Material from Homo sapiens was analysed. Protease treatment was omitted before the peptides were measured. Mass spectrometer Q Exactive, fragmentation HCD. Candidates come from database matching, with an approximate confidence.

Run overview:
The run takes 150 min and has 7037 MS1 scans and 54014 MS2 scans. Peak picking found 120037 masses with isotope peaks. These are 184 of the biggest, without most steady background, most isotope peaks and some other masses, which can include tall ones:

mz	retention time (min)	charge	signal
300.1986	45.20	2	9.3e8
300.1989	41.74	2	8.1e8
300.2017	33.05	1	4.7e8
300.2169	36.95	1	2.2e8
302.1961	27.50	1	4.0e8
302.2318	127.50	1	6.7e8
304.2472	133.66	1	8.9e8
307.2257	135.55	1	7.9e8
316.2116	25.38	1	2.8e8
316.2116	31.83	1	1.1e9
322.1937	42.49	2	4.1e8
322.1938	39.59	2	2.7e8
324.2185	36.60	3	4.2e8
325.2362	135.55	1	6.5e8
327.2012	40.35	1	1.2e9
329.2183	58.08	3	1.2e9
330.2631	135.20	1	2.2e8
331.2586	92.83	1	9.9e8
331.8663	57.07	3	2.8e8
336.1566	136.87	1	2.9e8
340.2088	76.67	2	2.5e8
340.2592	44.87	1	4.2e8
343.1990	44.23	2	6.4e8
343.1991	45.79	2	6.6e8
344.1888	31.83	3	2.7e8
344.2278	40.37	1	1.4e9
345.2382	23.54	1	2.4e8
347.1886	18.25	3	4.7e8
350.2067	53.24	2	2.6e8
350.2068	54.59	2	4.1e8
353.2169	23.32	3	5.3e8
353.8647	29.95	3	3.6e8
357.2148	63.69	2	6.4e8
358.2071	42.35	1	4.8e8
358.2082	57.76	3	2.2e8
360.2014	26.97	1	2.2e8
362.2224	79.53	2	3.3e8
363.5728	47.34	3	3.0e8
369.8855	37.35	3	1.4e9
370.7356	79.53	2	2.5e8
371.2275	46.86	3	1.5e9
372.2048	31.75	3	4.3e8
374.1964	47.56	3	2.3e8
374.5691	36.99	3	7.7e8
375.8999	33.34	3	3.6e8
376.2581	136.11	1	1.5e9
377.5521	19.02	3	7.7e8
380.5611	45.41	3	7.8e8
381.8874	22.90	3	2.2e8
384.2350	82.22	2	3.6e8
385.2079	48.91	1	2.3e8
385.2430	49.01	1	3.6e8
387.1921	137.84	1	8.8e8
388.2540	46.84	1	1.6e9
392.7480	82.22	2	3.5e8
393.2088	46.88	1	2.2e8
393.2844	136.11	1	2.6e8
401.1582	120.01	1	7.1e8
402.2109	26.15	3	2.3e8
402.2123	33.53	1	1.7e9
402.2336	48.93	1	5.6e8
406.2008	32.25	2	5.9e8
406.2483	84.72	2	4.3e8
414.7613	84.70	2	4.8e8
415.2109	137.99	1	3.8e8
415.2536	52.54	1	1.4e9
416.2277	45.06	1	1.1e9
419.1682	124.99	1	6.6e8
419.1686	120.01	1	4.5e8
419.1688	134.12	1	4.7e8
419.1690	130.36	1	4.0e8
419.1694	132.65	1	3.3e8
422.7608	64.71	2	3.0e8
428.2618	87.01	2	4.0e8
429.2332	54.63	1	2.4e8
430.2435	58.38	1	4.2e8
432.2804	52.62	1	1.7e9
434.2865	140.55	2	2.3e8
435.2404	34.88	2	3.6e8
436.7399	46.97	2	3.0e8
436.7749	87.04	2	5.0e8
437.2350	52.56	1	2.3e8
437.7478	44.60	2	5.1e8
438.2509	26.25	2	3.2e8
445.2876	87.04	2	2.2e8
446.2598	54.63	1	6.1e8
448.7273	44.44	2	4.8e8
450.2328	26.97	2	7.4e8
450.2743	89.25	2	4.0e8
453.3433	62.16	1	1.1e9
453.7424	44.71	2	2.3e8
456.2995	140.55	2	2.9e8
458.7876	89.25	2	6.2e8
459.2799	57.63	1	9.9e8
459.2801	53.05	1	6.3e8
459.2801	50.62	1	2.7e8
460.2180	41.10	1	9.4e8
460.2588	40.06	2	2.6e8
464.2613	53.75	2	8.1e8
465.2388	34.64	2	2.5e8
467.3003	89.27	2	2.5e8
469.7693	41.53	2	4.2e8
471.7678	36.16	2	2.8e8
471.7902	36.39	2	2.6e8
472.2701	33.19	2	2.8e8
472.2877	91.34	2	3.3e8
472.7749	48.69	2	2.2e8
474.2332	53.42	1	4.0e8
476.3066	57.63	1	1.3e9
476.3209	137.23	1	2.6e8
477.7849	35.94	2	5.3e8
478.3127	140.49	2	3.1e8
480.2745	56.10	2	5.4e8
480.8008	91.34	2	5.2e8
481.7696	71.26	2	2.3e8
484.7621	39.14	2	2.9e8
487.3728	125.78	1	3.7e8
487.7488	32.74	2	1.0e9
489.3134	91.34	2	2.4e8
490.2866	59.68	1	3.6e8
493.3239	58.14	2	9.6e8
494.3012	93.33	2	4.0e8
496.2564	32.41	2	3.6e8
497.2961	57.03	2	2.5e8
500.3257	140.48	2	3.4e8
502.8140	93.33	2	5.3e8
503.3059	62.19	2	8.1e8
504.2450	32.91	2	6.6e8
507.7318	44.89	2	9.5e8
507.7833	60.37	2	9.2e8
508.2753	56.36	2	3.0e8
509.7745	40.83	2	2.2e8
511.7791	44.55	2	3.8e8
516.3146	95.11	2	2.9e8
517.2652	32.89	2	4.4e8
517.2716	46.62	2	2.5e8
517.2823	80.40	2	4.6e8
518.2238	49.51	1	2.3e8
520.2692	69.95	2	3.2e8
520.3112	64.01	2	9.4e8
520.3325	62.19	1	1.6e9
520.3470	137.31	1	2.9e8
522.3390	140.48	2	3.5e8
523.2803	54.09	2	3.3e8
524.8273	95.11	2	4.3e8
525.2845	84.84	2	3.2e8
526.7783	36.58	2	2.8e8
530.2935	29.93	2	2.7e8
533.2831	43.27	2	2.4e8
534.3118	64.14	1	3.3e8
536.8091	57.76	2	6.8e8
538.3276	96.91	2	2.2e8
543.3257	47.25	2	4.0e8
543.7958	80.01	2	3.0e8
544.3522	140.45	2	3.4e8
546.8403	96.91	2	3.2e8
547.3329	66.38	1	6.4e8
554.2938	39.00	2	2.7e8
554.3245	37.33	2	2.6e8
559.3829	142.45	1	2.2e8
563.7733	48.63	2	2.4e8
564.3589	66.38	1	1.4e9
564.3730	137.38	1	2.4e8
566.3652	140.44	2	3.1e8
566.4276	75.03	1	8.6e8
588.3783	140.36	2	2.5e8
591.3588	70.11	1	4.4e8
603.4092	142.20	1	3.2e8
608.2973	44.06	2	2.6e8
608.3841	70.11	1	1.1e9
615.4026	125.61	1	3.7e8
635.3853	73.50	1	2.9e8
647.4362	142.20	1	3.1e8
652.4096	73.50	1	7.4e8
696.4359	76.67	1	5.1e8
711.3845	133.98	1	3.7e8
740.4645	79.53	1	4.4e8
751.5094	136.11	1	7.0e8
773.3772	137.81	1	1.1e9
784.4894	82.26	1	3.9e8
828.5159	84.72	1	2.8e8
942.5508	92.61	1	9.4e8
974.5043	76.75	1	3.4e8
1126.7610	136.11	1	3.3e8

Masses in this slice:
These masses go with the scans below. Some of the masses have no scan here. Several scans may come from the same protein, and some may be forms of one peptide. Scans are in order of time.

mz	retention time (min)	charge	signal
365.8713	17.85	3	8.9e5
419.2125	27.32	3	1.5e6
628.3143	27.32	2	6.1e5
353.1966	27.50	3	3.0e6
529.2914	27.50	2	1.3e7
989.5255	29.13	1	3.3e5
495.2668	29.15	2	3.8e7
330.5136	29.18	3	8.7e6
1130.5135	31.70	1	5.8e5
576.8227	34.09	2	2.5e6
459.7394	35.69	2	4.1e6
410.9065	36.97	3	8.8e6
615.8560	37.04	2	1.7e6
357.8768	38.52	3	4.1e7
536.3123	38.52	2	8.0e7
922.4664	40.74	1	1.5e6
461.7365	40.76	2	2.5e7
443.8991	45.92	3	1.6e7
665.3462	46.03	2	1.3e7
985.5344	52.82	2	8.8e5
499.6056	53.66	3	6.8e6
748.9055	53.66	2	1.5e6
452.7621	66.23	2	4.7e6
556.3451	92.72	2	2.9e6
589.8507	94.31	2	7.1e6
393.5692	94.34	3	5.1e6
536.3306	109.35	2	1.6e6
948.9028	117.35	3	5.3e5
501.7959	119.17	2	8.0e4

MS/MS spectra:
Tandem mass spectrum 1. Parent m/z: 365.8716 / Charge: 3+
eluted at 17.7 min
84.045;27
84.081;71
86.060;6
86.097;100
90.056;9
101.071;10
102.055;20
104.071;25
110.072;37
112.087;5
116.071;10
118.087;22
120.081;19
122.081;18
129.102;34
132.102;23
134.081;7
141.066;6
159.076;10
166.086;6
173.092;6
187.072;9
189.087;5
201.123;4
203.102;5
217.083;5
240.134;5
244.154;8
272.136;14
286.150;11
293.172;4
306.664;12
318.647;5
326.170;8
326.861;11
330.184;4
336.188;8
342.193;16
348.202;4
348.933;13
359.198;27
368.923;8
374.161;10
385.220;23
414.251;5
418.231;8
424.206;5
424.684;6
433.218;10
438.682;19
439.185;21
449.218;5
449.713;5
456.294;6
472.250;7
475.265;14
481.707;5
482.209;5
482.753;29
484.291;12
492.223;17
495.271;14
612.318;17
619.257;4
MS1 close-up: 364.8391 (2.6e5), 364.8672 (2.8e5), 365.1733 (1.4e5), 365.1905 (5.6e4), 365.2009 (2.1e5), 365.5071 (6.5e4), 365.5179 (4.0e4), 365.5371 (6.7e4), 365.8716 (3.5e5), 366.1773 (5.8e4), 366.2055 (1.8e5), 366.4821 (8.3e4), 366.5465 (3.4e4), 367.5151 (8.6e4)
Peak labels: [(90.056, "y1"), (475.265, "y4"), (612.318, "y5"), (306.664, "y5^2+"), (272.136, "b2"), (385.220, "b3"), (484.291, "b4"), (173.092, "y2-H2O"), (495.271, "b8-NH3^2+"), (456.294, "a4"), (84.045, "immonium Q-NH3"), (86.097, "immonium L/I"), (101.071, "immonium Q"), (110.072, "immonium H"), (112.087, "immonium R-NH3")]
Hits:
#1 RDLVHRQTA - confident, 99%

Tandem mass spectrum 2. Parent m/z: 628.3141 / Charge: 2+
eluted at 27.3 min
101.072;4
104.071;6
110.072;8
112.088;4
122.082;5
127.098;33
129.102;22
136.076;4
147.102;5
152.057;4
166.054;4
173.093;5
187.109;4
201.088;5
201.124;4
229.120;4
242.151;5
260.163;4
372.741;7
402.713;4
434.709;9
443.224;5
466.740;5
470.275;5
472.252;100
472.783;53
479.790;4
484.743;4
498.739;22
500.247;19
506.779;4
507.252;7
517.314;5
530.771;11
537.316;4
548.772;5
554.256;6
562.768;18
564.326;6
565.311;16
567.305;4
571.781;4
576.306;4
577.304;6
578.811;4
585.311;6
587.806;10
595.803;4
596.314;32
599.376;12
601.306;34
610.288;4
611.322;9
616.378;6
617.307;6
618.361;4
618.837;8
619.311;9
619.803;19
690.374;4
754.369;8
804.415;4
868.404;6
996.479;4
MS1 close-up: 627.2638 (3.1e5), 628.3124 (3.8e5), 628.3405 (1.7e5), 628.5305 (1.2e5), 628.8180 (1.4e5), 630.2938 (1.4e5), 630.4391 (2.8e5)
Peak labels: [(260.163, "y2"), (470.275, "b4"), (617.307, "b5"), (754.369, "b6"), (868.404, "b7"), (434.709, "b7^2+"), (996.479, "b8"), (498.739, "b8^2+"), (562.768, "b9^2+"), (242.151, "y2-H2O"), (690.374, "b6-CH4SO"), (804.415, "b7-CH4SO"), (554.256, "b9-NH3^2+"), (596.314, "prec-CH4SO^2+"), (619.311, "prec-H2O^2+"), (619.803, "prec-NH3^2+"), (101.072, "immonium Q"), (110.072, "immonium H"), (112.088, "immonium R-NH3")]
Hits:
#1 REIAM[Oxidation]HNQQL - confident, 99%

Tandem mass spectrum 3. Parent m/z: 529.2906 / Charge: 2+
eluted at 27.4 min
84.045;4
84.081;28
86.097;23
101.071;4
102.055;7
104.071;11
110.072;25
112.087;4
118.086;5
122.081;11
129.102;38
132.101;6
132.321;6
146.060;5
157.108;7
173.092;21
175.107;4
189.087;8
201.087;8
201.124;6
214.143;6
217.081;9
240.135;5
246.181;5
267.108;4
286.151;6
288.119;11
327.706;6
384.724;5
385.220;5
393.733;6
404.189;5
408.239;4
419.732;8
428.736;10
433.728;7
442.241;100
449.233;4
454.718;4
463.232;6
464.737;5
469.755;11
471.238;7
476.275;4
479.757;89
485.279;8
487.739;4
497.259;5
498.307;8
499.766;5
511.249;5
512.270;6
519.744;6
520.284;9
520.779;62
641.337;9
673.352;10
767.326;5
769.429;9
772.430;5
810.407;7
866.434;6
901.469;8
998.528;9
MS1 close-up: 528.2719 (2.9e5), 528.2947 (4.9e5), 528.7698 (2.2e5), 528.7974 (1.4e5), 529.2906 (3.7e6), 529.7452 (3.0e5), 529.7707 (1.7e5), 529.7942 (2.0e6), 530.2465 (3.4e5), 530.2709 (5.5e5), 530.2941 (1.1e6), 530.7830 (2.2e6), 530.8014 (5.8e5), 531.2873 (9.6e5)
Peak labels: [(118.086, "y1"), (175.107, "y2"), (673.352, "y6"), (772.430, "y7"), (901.469, "y8"), (286.151, "b2"), (385.220, "b3"), (498.307, "b4"), (327.706, "b5^2+"), (384.724, "b6^2+"), (442.241, "b7^2+"), (433.728, "b7-NH3^2+"), (520.284, "prec-H2O^2+"), (520.779, "prec-NH3^2+"), (84.045, "immonium E-H2O"), (86.097, "immonium L/I"), (102.055, "immonium E"), (112.087, "immonium R-NH3")]
Hits:
#1 REVIRNDGV - confident, 99%

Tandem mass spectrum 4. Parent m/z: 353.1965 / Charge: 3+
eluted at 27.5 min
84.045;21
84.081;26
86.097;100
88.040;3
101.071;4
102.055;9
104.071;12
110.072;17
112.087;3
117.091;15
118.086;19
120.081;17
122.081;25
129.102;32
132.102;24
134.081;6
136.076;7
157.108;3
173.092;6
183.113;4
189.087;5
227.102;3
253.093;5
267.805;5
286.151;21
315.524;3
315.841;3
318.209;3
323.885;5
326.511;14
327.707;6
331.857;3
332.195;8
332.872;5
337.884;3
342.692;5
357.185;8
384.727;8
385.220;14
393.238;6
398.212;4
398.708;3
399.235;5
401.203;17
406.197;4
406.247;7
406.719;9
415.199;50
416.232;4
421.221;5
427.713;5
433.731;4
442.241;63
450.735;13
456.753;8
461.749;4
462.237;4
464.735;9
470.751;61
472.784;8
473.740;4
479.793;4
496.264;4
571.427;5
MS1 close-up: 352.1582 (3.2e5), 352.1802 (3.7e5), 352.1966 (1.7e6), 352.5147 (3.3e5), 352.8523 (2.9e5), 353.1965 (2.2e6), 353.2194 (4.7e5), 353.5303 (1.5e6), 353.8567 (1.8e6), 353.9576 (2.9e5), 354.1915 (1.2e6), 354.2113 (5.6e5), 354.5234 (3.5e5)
The same neutral mass as scan 3, in a different charge state and at about the same time. The peaks in common include that scan's b2, b3, b5^2+, b6^2+, b7^2+ and y1.
Peak labels: [(118.086, "y1"), (286.151, "b2"), (385.220, "b3"), (327.707, "b5^2+"), (384.727, "b6^2+"), (442.241, "b7^2+"), (470.751, "b8^2+"), (433.731, "b7-NH3^2+"), (461.749, "b8-H2O^2+"), (462.237, "b8-NH3^2+"), (84.045, "immonium E-H2O"), (86.097, "immonium L/I"), (88.040, "immonium D"), (102.055, "immonium E"), (112.087, "immonium R-NH3")]
Hits:
#1 REVIRNDGV - confident, 99%

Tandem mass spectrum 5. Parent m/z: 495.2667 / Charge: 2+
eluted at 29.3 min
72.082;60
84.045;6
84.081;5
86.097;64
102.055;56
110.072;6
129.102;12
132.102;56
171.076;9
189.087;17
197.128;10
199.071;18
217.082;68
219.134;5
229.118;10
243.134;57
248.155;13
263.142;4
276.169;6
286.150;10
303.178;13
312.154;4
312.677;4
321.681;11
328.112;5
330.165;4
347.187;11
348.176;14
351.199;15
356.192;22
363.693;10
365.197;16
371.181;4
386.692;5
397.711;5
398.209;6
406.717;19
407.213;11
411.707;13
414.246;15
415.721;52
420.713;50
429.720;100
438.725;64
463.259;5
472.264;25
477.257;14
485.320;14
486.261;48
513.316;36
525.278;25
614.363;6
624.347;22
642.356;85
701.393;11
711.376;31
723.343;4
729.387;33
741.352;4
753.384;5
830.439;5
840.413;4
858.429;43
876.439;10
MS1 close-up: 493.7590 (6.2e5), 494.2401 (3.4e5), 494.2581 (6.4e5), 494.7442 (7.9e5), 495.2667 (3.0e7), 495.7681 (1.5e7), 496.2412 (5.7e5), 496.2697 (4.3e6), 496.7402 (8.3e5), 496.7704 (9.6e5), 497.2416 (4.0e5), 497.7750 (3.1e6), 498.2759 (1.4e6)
Peak labels: [(132.102, "y1"), (348.176, "y3"), (286.150, "b2"), (414.246, "b3"), (513.316, "b4"), (642.356, "b5"), (321.681, "b5^2+"), (729.387, "b6"), (365.197, "b6^2+"), (858.429, "b7"), (429.720, "b7^2+"), (243.134, "y2-H2O"), (330.165, "y3-H2O"), (248.155, "b4-H2O^2+"), (624.347, "b5-H2O"), (312.677, "b5-H2O^2+"), (711.376, "b6-H2O"), (356.192, "b6-H2O^2+"), (840.413, "b7-H2O"), (420.713, "b7-H2O^2+"), (485.320, "a4"), (614.363, "a5"), (701.393, "a6"), (830.439, "a7"), (486.261, "prec-H2O^2+"), (189.087, "internal ES-CO"), (199.071, "internal ES-H2O"), (217.082, "internal ES"), (229.118, "internal VE"), (72.082, "immonium V"), (84.045, "immonium E-H2O"), (84.081, "immonium K-NH3"), (86.097, "immonium L/I"), (102.055, "immonium E")]
Hits:
#1 REKVESEL - confident, 99%

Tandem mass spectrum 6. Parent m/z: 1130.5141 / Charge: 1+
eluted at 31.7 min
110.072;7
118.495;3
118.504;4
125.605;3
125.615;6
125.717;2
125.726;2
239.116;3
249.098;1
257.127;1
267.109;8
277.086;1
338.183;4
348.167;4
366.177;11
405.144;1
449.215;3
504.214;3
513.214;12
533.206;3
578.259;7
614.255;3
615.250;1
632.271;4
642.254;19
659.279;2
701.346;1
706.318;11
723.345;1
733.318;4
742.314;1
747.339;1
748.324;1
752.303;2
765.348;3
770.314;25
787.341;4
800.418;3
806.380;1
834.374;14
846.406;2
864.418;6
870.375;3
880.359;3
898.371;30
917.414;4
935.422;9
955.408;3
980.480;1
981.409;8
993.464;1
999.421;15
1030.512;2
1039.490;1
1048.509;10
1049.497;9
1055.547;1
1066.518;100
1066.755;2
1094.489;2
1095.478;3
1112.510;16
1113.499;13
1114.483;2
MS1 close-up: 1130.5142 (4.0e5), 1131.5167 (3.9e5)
Peak labels: [(765.348, "y6"), (864.418, "y7"), (993.464, "y8"), (267.109, "b2"), (366.177, "b3"), (513.214, "b4"), (642.254, "b5"), (770.314, "b6"), (898.371, "b7"), (999.421, "b8"), (701.346, "y6-CH4SO"), (747.339, "y6-H2O"), (748.324, "y6-NH3"), (800.418, "y7-CH4SO"), (846.406, "y7-H2O"), (449.215, "b4-CH4SO"), (578.259, "b5-CH4SO"), (706.318, "b6-CH4SO"), (752.303, "b6-H2O"), (834.374, "b7-CH4SO"), (880.359, "b7-H2O"), (935.422, "b8-CH4SO"), (981.409, "b8-H2O"), (239.116, "a2"), (338.183, "a3"), (870.375, "a7"), (1066.518, "prec-CH4SO"), (1112.510, "prec-H2O"), (1113.499, "prec-NH3"), (257.127, "internal QQ"), (277.086, "internal M[Oxidation]E"), (405.144, "internal M[Oxidation]EQ"), (504.214, "internal VM[Oxidation]EQ"), (533.206, "internal M[Oxidation]EQQ"), (110.072, "immonium H")]
Hits:
#1 HEVM[Oxidation]EQQTI - likely, 70%
#2 HEVM[Oxidation]EQQTL - unlikely, 30%
The sequence fits with Ile and with Leu.

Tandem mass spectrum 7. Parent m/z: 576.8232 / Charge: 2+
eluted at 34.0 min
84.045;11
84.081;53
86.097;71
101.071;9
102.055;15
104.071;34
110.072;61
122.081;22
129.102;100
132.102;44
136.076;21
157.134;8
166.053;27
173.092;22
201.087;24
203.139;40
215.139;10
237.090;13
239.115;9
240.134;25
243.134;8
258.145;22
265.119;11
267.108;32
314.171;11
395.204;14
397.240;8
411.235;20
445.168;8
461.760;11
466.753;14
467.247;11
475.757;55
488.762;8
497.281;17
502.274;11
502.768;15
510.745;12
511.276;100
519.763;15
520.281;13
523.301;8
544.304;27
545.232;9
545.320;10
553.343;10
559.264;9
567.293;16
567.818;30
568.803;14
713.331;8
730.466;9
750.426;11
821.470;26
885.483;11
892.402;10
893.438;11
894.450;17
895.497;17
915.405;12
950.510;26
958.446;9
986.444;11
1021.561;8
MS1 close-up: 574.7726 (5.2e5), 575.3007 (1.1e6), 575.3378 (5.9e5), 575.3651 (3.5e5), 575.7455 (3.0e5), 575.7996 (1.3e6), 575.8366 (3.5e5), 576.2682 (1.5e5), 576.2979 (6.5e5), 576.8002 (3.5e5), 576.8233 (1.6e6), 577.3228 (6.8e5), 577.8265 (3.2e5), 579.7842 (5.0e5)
Peak labels: [(132.102, "y1"), (203.139, "y2"), (895.497, "y8"), (258.145, "b2"), (395.204, "b3"), (523.301, "b4"), (750.426, "b6"), (821.470, "b7"), (411.235, "b7^2+"), (950.510, "b8"), (475.757, "b8^2+"), (511.276, "b9^2+"), (314.171, "y3-H2O"), (240.134, "b2-H2O"), (466.753, "b8-H2O^2+"), (467.247, "b8-NH3^2+"), (502.274, "b9-H2O^2+"), (502.768, "b9-NH3^2+"), (567.818, "prec-H2O^2+"), (173.092, "internal AE-CO"), (201.087, "internal AE"), (239.115, "internal EH-CO"), (267.108, "internal EH"), (84.045, "immonium E-H2O"), (84.081, "immonium K-NH3"), (86.097, "immonium L/I"), (102.055, "immonium E"), (110.072, "immonium H")]
Hits:
#1 KEHKNLAEAL - confident, 99%

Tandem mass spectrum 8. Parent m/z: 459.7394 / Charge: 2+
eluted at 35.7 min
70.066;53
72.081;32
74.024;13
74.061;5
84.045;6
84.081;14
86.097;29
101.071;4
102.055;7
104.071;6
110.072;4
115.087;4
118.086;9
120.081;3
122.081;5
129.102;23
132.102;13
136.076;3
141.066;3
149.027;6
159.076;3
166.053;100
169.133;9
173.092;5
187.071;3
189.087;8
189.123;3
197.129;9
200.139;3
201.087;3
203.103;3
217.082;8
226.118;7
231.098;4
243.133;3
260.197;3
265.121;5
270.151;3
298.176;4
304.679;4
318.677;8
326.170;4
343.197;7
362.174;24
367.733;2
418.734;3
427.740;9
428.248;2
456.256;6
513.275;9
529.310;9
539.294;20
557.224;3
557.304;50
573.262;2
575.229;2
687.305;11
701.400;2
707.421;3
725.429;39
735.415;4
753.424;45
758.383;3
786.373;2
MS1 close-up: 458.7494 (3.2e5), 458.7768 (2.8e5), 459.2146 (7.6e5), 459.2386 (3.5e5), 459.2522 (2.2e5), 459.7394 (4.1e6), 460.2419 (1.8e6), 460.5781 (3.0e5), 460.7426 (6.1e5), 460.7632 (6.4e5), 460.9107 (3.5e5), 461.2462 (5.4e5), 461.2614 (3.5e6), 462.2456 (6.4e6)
Peak labels: [(166.053, "y1"), (265.121, "y2"), (362.174, "y3"), (456.256, "b4"), (557.304, "b5"), (753.424, "b7"), (102.055, "y1-CH4SO"), (298.176, "y3-CH4SO"), (539.294, "b5-H2O"), (270.151, "b5-H2O^2+"), (318.677, "b6-H2O^2+"), (735.415, "b7-H2O"), (529.310, "a5"), (725.429, "a7"), (427.740, "prec-CH4SO^2+"), (169.133, "internal PV-CO"), (173.092, "internal AT"), (197.129, "internal PV"), (70.066, "immonium P"), (72.081, "immonium V"), (74.061, "immonium T"), (86.097, "immonium L/I")]
Hits:
#1 RDLATPVM[Oxidation] - possible, 60%
#2 RALDTPVM[Oxidation] - unlikely, 35%
The fragments do not clearly separate these candidates.

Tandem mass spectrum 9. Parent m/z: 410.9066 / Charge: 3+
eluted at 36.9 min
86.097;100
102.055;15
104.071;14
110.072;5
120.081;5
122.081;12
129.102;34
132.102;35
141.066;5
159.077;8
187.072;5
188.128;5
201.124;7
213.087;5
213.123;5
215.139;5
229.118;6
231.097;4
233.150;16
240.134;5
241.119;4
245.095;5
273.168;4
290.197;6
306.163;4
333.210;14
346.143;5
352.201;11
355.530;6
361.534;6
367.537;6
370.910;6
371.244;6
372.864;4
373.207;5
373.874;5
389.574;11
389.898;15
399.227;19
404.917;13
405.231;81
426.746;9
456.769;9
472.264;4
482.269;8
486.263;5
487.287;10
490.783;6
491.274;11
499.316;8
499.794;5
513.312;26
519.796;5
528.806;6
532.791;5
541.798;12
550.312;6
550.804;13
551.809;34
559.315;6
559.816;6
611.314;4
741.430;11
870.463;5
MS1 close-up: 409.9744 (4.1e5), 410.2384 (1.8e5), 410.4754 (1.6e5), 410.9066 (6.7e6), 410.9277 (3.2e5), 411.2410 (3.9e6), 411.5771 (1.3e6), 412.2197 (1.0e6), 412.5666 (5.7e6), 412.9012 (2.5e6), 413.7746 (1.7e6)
Peak labels: [(132.102, "y1"), (233.150, "y2"), (487.287, "y8^2+"), (551.809, "y9^2+"), (513.312, "b4"), (741.430, "b6"), (499.794, "b8^2+"), (550.312, "b9^2+"), (215.139, "y2-H2O"), (240.134, "b2-H2O"), (241.119, "b2-NH3"), (611.314, "b5-NH3"), (306.163, "b5-NH3^2+"), (426.746, "b7-NH3^2+"), (490.783, "b8-H2O^2+"), (491.274, "b8-NH3^2+"), (541.798, "b9-NH3^2+"), (405.231, "prec-NH3^3+"), (201.124, "internal EV-CO"), (213.087, "internal ET-H2O"), (229.118, "internal EV"), (231.097, "internal ET"), (86.097, "immonium L/I"), (102.055, "immonium E")]
Hits:
#1 KEVRDLKETL - confident, 99%

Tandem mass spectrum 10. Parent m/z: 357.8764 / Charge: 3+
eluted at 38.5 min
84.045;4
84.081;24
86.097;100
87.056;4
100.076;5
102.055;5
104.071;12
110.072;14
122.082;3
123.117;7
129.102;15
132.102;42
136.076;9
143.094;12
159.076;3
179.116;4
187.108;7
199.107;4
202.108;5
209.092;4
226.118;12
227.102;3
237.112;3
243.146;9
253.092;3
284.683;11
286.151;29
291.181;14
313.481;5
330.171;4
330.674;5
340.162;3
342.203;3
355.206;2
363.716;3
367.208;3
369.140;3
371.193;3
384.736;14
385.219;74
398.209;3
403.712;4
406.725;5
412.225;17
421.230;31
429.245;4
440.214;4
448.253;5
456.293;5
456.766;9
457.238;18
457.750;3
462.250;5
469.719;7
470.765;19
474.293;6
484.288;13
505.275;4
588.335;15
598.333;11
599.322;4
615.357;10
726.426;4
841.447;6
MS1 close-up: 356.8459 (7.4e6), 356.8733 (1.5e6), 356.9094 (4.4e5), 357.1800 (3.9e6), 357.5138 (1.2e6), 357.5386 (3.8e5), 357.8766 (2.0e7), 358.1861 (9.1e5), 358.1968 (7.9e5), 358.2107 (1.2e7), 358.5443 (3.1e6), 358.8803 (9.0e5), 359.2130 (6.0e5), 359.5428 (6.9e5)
Peak labels: [(132.102, "y1"), (474.293, "y4"), (588.335, "y5"), (286.151, "b2"), (385.219, "b3"), (484.288, "b4"), (598.333, "b5"), (726.426, "b6"), (363.716, "b6^2+"), (841.447, "b7"), (421.230, "b7^2+"), (470.765, "b8^2+"), (384.736, "y7-H2O^2+"), (367.208, "b3-H2O"), (355.206, "b6-NH3^2+"), (412.225, "b7-H2O^2+"), (462.250, "b8-NH3^2+"), (456.293, "a4"), (243.146, "internal NK"), (457.238, "internal VNKD"), (84.045, "immonium E-H2O"), (84.081, "immonium K-NH3"), (86.097, "immonium L/I"), (87.056, "immonium N"), (102.055, "immonium E")]
Hits:
#1 REVVNKDVL - confident, 99%

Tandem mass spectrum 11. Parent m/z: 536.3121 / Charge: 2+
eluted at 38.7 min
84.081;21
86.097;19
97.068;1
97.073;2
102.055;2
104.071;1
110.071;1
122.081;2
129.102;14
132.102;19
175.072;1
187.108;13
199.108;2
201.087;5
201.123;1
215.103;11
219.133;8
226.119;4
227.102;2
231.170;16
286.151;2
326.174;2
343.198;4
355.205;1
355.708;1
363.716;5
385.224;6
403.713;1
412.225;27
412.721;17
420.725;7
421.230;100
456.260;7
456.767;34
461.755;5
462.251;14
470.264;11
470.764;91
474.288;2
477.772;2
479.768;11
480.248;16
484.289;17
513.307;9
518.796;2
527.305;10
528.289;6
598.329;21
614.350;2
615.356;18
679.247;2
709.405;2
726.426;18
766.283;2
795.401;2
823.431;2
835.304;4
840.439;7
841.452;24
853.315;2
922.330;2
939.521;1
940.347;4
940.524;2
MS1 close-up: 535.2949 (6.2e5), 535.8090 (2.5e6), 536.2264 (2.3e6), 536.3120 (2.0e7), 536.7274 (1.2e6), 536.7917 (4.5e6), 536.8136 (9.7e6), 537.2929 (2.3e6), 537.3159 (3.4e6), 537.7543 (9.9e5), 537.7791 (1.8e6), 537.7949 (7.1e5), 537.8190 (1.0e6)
Same neutral mass as scan 10, in a different charge state and at about the same time. Recurring here: scan 10's b5, b6, b6^2+, b7, b7^2+, b8^2+, y1 and y4.
Peak labels: [(132.102, "y1"), (231.170, "y2"), (474.288, "y4"), (286.151, "b2"), (385.224, "b3"), (484.289, "b4"), (598.329, "b5"), (726.426, "b6"), (363.716, "b6^2+"), (841.452, "b7"), (421.230, "b7^2+"), (940.524, "b8"), (470.764, "b8^2+"), (709.405, "b6-NH3"), (355.205, "b6-NH3^2+"), (412.225, "b7-H2O^2+"), (412.721, "b7-NH3^2+"), (461.755, "b8-H2O^2+"), (462.251, "b8-NH3^2+"), (527.305, "prec-H2O^2+"), (187.108, "internal DV-CO"), (215.103, "internal DV"), (343.198, "internal KDV"), (84.081, "immonium K-NH3"), (86.097, "immonium L/I"), (102.055, "immonium E")]
Hits:
#1 REVVNKDVL - confident, 99%

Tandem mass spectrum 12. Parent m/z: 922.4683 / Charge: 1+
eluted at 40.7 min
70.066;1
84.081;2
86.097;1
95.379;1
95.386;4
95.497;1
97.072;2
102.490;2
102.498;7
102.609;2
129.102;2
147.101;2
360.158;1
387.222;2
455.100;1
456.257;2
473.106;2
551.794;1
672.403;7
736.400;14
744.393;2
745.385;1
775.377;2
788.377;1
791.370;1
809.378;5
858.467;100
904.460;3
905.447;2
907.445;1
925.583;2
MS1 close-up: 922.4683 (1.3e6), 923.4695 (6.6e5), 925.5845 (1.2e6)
Peak labels: [(736.400, "y6"), (456.257, "b4"), (791.370, "b7"), (672.403, "y6-CH4SO"), (858.467, "prec-CH4SO"), (904.460, "prec-H2O"), (905.447, "prec-NH3"), (86.097, "immonium L/I")]
Hits:
#1 GELRTSM[Oxidation]L - probable, 90%

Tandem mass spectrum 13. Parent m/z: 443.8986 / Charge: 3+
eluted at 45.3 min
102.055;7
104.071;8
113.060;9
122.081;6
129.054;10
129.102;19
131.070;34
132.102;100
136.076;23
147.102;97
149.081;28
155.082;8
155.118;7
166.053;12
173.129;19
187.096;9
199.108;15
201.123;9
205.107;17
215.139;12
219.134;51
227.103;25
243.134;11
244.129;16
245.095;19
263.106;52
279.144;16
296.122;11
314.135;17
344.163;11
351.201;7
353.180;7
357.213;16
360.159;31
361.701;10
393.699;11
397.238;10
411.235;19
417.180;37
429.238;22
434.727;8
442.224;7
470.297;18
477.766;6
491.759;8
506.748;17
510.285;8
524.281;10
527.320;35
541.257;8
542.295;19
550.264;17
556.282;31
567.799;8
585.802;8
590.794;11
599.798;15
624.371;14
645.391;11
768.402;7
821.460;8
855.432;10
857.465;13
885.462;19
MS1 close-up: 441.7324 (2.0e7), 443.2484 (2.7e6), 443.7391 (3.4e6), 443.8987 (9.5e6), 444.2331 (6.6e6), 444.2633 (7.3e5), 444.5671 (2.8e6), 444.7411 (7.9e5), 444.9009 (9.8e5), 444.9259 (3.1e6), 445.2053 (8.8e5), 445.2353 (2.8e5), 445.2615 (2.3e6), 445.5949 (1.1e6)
Peak labels: [(132.102, "y1"), (219.134, "y2"), (393.699, "b6^2+"), (885.462, "b7"), (491.759, "b8^2+"), (556.282, "b9^2+"), (599.798, "b10^2+"), (201.123, "y2-H2O"), (821.460, "b7-CH4SO"), (590.794, "b10-H2O^2+"), (857.465, "a7"), (296.122, "internal PES-H2O"), (314.135, "internal PES"), (344.163, "internal PM[Oxidation]V"), (102.055, "immonium E")]
Hits:
#1 REKQPM[Oxidation]VPESL - confident, 99%

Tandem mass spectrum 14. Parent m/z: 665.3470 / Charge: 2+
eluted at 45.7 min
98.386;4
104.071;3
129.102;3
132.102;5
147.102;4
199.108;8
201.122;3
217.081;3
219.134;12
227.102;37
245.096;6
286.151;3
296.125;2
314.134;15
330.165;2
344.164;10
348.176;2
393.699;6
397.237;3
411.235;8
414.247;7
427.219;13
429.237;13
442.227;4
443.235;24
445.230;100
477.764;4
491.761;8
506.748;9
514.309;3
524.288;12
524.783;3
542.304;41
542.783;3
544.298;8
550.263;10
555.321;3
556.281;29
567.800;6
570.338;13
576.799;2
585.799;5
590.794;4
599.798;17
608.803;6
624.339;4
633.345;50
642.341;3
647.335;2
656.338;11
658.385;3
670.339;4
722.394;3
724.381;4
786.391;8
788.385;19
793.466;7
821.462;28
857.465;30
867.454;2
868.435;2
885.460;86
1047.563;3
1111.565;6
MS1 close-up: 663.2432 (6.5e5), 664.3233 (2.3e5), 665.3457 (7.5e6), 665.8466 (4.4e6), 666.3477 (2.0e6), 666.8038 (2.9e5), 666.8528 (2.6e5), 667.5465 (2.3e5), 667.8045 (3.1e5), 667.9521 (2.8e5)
Same neutral mass as scan 13, in a different charge state and at about the same time. Shared peaks include that scan's b6^2+, b7, b8^2+, b9^2+, b10^2+, y1 and y2.
Peak labels: [(132.102, "y1"), (219.134, "y2"), (348.176, "y3"), (445.230, "y4"), (544.298, "y5"), (788.385, "y7"), (286.151, "b2"), (414.247, "b3"), (542.304, "b4"), (786.391, "b6"), (393.699, "b6^2+"), (885.460, "b7"), (443.235, "b7^2+"), (491.761, "b8^2+"), (1111.565, "b9"), (556.281, "b9^2+"), (599.798, "b10^2+"), (201.122, "y2-H2O"), (330.165, "y3-H2O"), (427.219, "y4-H2O"), (524.288, "b4-H2O"), (722.394, "b6-CH4SO"), (821.462, "b7-CH4SO"), (867.454, "b7-H2O"), (868.435, "b7-NH3"), (1047.563, "b9-CH4SO"), (590.794, "b10-H2O^2+"), (514.309, "a4"), (857.465, "a7"), (633.345, "prec-CH4SO^2+"), (656.338, "prec-H2O^2+"), (199.108, "internal PE-CO"), (217.081, "internal ES"), (227.102, "internal PE"), (245.096, "internal PM[Oxidation]"), (296.125, "internal PES-H2O"), (314.134, "internal PES"), (344.164, "internal PM[Oxidation]V")]
Hits:
#1 REKQPM[Oxidation]VPESL - confident, 99%

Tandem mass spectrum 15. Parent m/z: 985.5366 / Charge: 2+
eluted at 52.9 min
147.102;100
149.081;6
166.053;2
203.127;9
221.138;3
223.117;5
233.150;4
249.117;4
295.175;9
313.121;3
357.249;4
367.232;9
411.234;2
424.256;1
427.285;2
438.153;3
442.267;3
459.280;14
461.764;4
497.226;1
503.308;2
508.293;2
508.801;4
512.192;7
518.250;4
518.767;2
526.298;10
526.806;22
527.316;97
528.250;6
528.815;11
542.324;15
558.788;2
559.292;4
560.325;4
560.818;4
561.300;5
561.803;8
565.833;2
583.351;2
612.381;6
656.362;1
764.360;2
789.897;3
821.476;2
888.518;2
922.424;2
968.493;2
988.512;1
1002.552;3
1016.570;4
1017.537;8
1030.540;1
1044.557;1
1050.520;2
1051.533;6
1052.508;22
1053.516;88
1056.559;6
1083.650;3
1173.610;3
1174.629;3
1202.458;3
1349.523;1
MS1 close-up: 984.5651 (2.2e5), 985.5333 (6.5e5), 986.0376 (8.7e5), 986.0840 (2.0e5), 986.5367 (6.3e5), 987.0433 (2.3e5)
Peak labels: no assignments
Hits: unassigned

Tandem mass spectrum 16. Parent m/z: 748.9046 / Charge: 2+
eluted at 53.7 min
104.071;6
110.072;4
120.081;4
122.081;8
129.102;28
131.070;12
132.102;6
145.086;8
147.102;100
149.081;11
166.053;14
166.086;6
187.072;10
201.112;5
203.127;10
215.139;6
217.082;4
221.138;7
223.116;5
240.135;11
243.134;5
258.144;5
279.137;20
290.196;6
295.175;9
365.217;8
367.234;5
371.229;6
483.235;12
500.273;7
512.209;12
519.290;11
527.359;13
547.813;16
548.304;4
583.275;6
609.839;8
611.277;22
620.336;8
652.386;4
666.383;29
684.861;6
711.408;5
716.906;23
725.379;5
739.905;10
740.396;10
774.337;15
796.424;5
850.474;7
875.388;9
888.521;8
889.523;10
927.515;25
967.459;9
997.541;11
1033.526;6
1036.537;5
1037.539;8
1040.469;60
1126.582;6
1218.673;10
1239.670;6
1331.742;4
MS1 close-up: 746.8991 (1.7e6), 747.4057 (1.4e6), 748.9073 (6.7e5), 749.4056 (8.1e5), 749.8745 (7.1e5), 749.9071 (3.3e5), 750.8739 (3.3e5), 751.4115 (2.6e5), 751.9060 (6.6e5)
Peak labels: [(166.053, "y1"), (279.137, "y2"), (850.474, "y7"), (997.541, "y8"), (1126.582, "y9"), (1239.670, "y10"), (620.336, "y10^2+"), (684.861, "y11^2+"), (258.144, "b2"), (371.229, "b3"), (500.273, "b4"), (1218.673, "b10"), (609.839, "b10^2+"), (1331.742, "b11"), (666.383, "b11^2+"), (215.139, "y2-CH4SO"), (240.135, "b2-H2O"), (716.906, "prec-CH4SO^2+"), (739.905, "prec-H2O^2+"), (740.396, "prec-NH3^2+"), (120.081, "immonium F")]
Hits:
#1 KELEFSKDKILM[Oxidation] - confident, 99%

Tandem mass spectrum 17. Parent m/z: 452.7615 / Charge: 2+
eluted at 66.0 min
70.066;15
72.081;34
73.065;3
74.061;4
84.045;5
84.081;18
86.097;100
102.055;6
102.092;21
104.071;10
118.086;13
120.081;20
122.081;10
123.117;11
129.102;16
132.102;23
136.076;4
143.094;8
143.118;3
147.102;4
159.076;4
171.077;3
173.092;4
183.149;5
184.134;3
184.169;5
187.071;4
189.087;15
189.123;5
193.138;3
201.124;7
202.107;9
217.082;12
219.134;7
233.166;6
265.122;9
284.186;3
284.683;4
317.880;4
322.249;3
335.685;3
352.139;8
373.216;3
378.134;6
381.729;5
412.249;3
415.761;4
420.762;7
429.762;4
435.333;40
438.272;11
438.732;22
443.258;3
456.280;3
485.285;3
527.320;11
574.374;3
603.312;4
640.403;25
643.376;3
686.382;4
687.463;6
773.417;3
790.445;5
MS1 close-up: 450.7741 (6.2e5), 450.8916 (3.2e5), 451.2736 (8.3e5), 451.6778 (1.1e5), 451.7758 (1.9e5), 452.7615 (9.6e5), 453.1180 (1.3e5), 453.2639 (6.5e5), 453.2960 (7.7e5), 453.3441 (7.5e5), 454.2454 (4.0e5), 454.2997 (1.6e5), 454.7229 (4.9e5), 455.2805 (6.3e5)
Peak labels: [(118.086, "y1"), (265.122, "y2"), (456.280, "b4"), (527.320, "b5"), (640.403, "b6"), (201.124, "y2-CH4SO"), (438.272, "b4-H2O"), (420.762, "prec-CH4SO^2+"), (72.081, "immonium V"), (84.081, "immonium K-NH3"), (86.097, "immonium L/I")]
Hits:
#1 KDIVALM[Oxidation]V - probable, 95%

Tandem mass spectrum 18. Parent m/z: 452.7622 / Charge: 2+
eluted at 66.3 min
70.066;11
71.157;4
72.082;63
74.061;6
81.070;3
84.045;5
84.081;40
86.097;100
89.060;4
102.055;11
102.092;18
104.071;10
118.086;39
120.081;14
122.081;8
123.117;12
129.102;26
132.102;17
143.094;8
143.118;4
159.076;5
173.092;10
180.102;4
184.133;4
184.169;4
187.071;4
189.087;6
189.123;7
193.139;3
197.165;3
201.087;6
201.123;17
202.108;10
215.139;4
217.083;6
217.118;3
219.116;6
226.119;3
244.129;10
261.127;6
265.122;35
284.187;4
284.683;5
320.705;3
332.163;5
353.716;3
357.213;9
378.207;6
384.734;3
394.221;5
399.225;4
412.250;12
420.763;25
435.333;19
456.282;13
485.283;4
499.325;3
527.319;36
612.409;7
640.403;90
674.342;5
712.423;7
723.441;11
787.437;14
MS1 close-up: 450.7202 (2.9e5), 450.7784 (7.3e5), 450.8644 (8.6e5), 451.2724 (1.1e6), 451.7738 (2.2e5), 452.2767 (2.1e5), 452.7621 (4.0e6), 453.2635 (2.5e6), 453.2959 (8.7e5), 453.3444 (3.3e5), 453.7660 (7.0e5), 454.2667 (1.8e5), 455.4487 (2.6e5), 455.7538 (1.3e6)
The same precursor as scan 17 and at about the same time. The peaks in common include that scan's b4, b5, b6, y1 and y2.
Peak labels: [(118.086, "y1"), (265.122, "y2"), (378.207, "y3"), (244.129, "b2"), (357.213, "b3"), (456.282, "b4"), (527.319, "b5"), (640.403, "b6"), (320.705, "b6^2+"), (787.437, "b7"), (394.221, "b7^2+"), (201.123, "y2-CH4SO"), (712.423, "y7-CH4SO"), (226.119, "b2-H2O"), (723.441, "b7-CH4SO"), (499.325, "a5"), (612.409, "a6"), (420.763, "prec-CH4SO^2+"), (261.127, "internal LM[Oxidation]"), (332.163, "internal ALM[Oxidation]"), (399.225, "internal DIVA"), (72.082, "immonium V"), (84.081, "immonium K-NH3"), (86.097, "immonium L/I")]
Hits:
#1 KDIVALM[Oxidation]V - confident, 99%

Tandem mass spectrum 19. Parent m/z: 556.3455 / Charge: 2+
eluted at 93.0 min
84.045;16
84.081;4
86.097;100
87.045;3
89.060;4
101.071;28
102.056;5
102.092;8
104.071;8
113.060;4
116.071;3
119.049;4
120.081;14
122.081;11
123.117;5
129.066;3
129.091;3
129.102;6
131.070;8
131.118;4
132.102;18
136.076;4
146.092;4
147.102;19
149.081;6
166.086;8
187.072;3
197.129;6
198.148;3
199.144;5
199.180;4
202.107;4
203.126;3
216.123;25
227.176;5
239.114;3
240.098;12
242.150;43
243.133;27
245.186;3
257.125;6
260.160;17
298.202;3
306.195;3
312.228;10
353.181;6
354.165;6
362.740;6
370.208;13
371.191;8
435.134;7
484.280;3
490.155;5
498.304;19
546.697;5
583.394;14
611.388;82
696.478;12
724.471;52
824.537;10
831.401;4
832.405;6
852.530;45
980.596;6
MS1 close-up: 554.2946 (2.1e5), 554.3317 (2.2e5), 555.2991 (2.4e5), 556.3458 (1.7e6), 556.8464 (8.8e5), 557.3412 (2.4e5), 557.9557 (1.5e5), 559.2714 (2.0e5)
Peak labels: [(132.102, "y1"), (260.160, "y2"), (498.304, "b4"), (611.388, "b5"), (306.195, "b5^2+"), (724.471, "b6"), (362.740, "b6^2+"), (852.530, "b7"), (980.596, "b8"), (242.150, "y2-H2O"), (243.133, "y2-NH3"), (370.208, "y3-H2O"), (371.191, "y3-NH3"), (484.280, "y4-NH3"), (583.394, "a5"), (696.478, "a6"), (824.537, "a7"), (199.180, "internal LL-CO"), (227.176, "internal LL"), (257.125, "internal QQ"), (84.045, "immonium Q-NH3"), (86.097, "immonium L/I"), (101.071, "immonium Q")]
Hits:
#1 RDLLILQQL - probable, 95%

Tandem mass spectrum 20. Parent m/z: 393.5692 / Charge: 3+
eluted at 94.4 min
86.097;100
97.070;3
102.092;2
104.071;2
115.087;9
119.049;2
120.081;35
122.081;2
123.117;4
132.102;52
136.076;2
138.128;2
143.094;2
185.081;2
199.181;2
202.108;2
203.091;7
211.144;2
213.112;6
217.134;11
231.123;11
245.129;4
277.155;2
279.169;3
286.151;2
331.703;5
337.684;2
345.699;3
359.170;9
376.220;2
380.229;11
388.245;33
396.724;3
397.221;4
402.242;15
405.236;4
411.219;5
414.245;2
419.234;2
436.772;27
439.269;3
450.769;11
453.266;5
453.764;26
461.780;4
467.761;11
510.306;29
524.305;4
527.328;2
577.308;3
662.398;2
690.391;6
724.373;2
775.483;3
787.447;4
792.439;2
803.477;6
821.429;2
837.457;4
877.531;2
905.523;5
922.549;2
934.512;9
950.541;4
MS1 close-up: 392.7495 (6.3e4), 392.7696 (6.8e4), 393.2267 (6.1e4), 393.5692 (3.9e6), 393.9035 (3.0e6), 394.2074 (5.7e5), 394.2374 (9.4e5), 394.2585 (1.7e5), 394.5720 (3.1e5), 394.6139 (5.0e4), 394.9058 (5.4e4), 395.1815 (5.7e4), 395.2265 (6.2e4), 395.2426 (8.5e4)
Peak labels: [(132.102, "y1"), (279.169, "y2"), (376.220, "y3"), (286.151, "b2"), (414.245, "b3"), (577.308, "b4"), (690.391, "b5"), (345.699, "b5^2+"), (803.477, "b6"), (402.242, "b6^2+"), (450.769, "b7^2+"), (524.305, "b8^2+"), (397.221, "b3-NH3"), (662.398, "a5"), (775.483, "a6"), (211.144, "internal LP"), (217.134, "internal PF-CO"), (245.129, "internal PF"), (277.155, "internal YL"), (86.097, "immonium L/I"), (120.081, "immonium F"), (136.076, "immonium Y")]
Hits:
#1 REKYLLPFL - confident, 99%

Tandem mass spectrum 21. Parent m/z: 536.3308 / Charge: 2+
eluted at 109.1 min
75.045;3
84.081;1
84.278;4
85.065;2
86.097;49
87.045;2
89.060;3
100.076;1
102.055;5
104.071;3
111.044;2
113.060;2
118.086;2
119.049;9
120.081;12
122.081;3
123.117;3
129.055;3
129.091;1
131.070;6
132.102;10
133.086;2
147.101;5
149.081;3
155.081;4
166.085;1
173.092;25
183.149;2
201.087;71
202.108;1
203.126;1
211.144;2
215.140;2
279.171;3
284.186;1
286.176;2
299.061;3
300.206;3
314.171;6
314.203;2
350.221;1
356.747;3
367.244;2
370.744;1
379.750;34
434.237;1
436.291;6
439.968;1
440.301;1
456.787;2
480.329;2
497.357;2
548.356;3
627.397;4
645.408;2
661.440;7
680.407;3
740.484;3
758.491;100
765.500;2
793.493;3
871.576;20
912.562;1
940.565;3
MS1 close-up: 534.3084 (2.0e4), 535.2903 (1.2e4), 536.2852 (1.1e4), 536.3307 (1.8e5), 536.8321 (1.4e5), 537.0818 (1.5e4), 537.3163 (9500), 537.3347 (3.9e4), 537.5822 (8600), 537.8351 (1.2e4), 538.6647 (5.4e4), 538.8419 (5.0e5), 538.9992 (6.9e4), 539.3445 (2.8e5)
Peak labels: [(132.102, "y1"), (279.171, "y2"), (548.356, "y4"), (661.440, "y5"), (758.491, "y6"), (379.750, "y6^2+"), (871.576, "y7"), (436.291, "y7^2+"), (201.087, "b2"), (314.171, "b3"), (680.407, "b6"), (793.493, "b7"), (940.565, "b8"), (173.092, "a2"), (286.176, "a3"), (765.500, "a7"), (912.562, "a8"), (183.149, "internal LP-CO"), (211.144, "internal LP"), (367.244, "internal PLR"), (480.329, "internal LPLR"), (627.397, "internal PLRLF"), (86.097, "immonium L/I"), (102.055, "immonium E"), (120.081, "immonium F")]
Hits:
#1 AELPLRLFL - confident, 99%

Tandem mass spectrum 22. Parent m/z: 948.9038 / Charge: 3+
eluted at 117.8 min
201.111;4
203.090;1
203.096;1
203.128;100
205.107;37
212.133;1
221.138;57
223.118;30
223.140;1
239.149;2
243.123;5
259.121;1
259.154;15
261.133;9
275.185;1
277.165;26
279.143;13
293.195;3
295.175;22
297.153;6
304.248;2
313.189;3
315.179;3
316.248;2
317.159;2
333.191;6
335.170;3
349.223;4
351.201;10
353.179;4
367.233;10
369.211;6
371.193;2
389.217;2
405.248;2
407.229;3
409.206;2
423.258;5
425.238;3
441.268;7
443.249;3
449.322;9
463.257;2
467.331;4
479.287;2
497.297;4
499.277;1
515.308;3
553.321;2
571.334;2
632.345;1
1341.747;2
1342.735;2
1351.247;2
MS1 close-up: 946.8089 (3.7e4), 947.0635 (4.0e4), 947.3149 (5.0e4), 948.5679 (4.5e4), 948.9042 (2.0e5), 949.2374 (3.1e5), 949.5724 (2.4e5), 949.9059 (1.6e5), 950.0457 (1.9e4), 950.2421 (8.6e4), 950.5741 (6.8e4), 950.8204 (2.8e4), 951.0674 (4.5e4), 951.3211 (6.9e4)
Peak labels: no assignments
Hits: unknown

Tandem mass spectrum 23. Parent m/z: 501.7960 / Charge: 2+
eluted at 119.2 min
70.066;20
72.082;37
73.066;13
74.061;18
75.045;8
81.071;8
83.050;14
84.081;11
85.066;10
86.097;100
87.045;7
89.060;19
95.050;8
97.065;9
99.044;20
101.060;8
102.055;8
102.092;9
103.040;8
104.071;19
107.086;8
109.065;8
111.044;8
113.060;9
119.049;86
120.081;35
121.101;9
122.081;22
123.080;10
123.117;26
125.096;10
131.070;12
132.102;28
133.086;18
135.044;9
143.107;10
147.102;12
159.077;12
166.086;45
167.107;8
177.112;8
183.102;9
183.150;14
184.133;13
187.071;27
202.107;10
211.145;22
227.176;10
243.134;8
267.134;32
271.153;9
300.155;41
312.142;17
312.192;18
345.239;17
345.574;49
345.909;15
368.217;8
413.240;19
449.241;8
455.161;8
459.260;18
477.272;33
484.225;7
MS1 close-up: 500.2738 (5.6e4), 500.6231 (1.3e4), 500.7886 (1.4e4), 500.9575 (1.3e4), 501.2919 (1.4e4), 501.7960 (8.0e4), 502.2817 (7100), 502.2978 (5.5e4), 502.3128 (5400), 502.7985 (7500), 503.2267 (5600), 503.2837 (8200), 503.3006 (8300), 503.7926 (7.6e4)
Peak labels: [(166.086, "y1"), (267.134, "y2"), (477.272, "y4"), (187.071, "b2"), (300.155, "b3"), (413.240, "b4"), (459.260, "y4-H2O"), (159.077, "a2"), (312.192, "internal PLT"), (70.066, "immonium P"), (74.061, "immonium T"), (86.097, "immonium L/I"), (102.055, "immonium E"), (120.081, "immonium F")]
Hits:
#1 GELLLPLTF - confident, 99%

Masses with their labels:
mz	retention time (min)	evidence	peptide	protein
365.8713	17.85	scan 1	RDLVHRQTA	SF3B1
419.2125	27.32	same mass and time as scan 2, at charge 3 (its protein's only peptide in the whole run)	REIAM[Oxidation]HNQQL	PRDM13 (rests on one peptide)
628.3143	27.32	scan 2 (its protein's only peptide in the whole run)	REIAM[Oxidation]HNQQL	PRDM13 (rests on one peptide)
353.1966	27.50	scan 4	REVIRNDGV	USO1
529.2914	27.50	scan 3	REVIRNDGV	USO1
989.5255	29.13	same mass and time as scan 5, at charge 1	REKVESEL	YWHAQ (or a close relative)
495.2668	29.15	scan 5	REKVESEL	YWHAQ (or a close relative)
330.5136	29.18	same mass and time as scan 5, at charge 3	REKVESEL	YWHAQ (or a close relative)
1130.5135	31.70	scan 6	HEVM[Oxidation]EQQTI (I or L uncertain)	MCM7 (or a close relative)
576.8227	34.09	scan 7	KEHKNLAEAL	YME1L1
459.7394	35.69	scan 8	RDLATPVM[Oxidation] (uncertain)	TXLNG, if the peptide is right
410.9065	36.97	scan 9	KEVRDLKETL	SPAG5
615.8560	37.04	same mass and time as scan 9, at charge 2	KEVRDLKETL	SPAG5
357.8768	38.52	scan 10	REVVNKDVL	MCM7
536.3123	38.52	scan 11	REVVNKDVL	MCM7
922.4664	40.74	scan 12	GELRTSM[Oxidation]L	VPS35
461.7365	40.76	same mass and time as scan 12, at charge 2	GELRTSM[Oxidation]L	VPS35
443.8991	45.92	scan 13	REKQPM[Oxidation]VPESL	MCM7
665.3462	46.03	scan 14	REKQPM[Oxidation]VPESL	MCM7
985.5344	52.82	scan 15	unknown	-
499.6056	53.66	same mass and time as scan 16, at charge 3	KELEFSKDKILM[Oxidation]	YME1L1
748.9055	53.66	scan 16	KELEFSKDKILM[Oxidation]	YME1L1
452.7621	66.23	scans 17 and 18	KDIVALM[Oxidation]V	TOP2A
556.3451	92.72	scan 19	RDLLILQQL	NUP160
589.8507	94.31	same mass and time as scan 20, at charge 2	REKYLLPFL	LAPTM5
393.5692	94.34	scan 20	REKYLLPFL	LAPTM5
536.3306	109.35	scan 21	AELPLRLFL	VPS35
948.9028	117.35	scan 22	unknown	-
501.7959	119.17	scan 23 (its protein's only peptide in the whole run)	GELLLPLTF	ZDHHC12 (rests on one peptide)

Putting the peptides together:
- Scans 6, 10, 11, 13 and 14: 3 peptides of DNA replication licensing factor MCM7 (MCM7, P33993). These scans cover residues 91-99, 459-467 and 567-577 of its 719 residues. 1 of the peptides could also come from a close relative.
- Scans 7 and 16: 2 peptides of ATP-dependent zinc metalloprotease YME1L1 (YME1L1, Q96TA2). These scans cover residues 568-579 and 741-750 of its 773 residues.
- Scans 12 and 21: 2 peptides of Vacuolar protein sorting-associated protein 35 (VPS35, Q96QK1). These scans cover residues 51-58 and 577-585 of its 796 residues.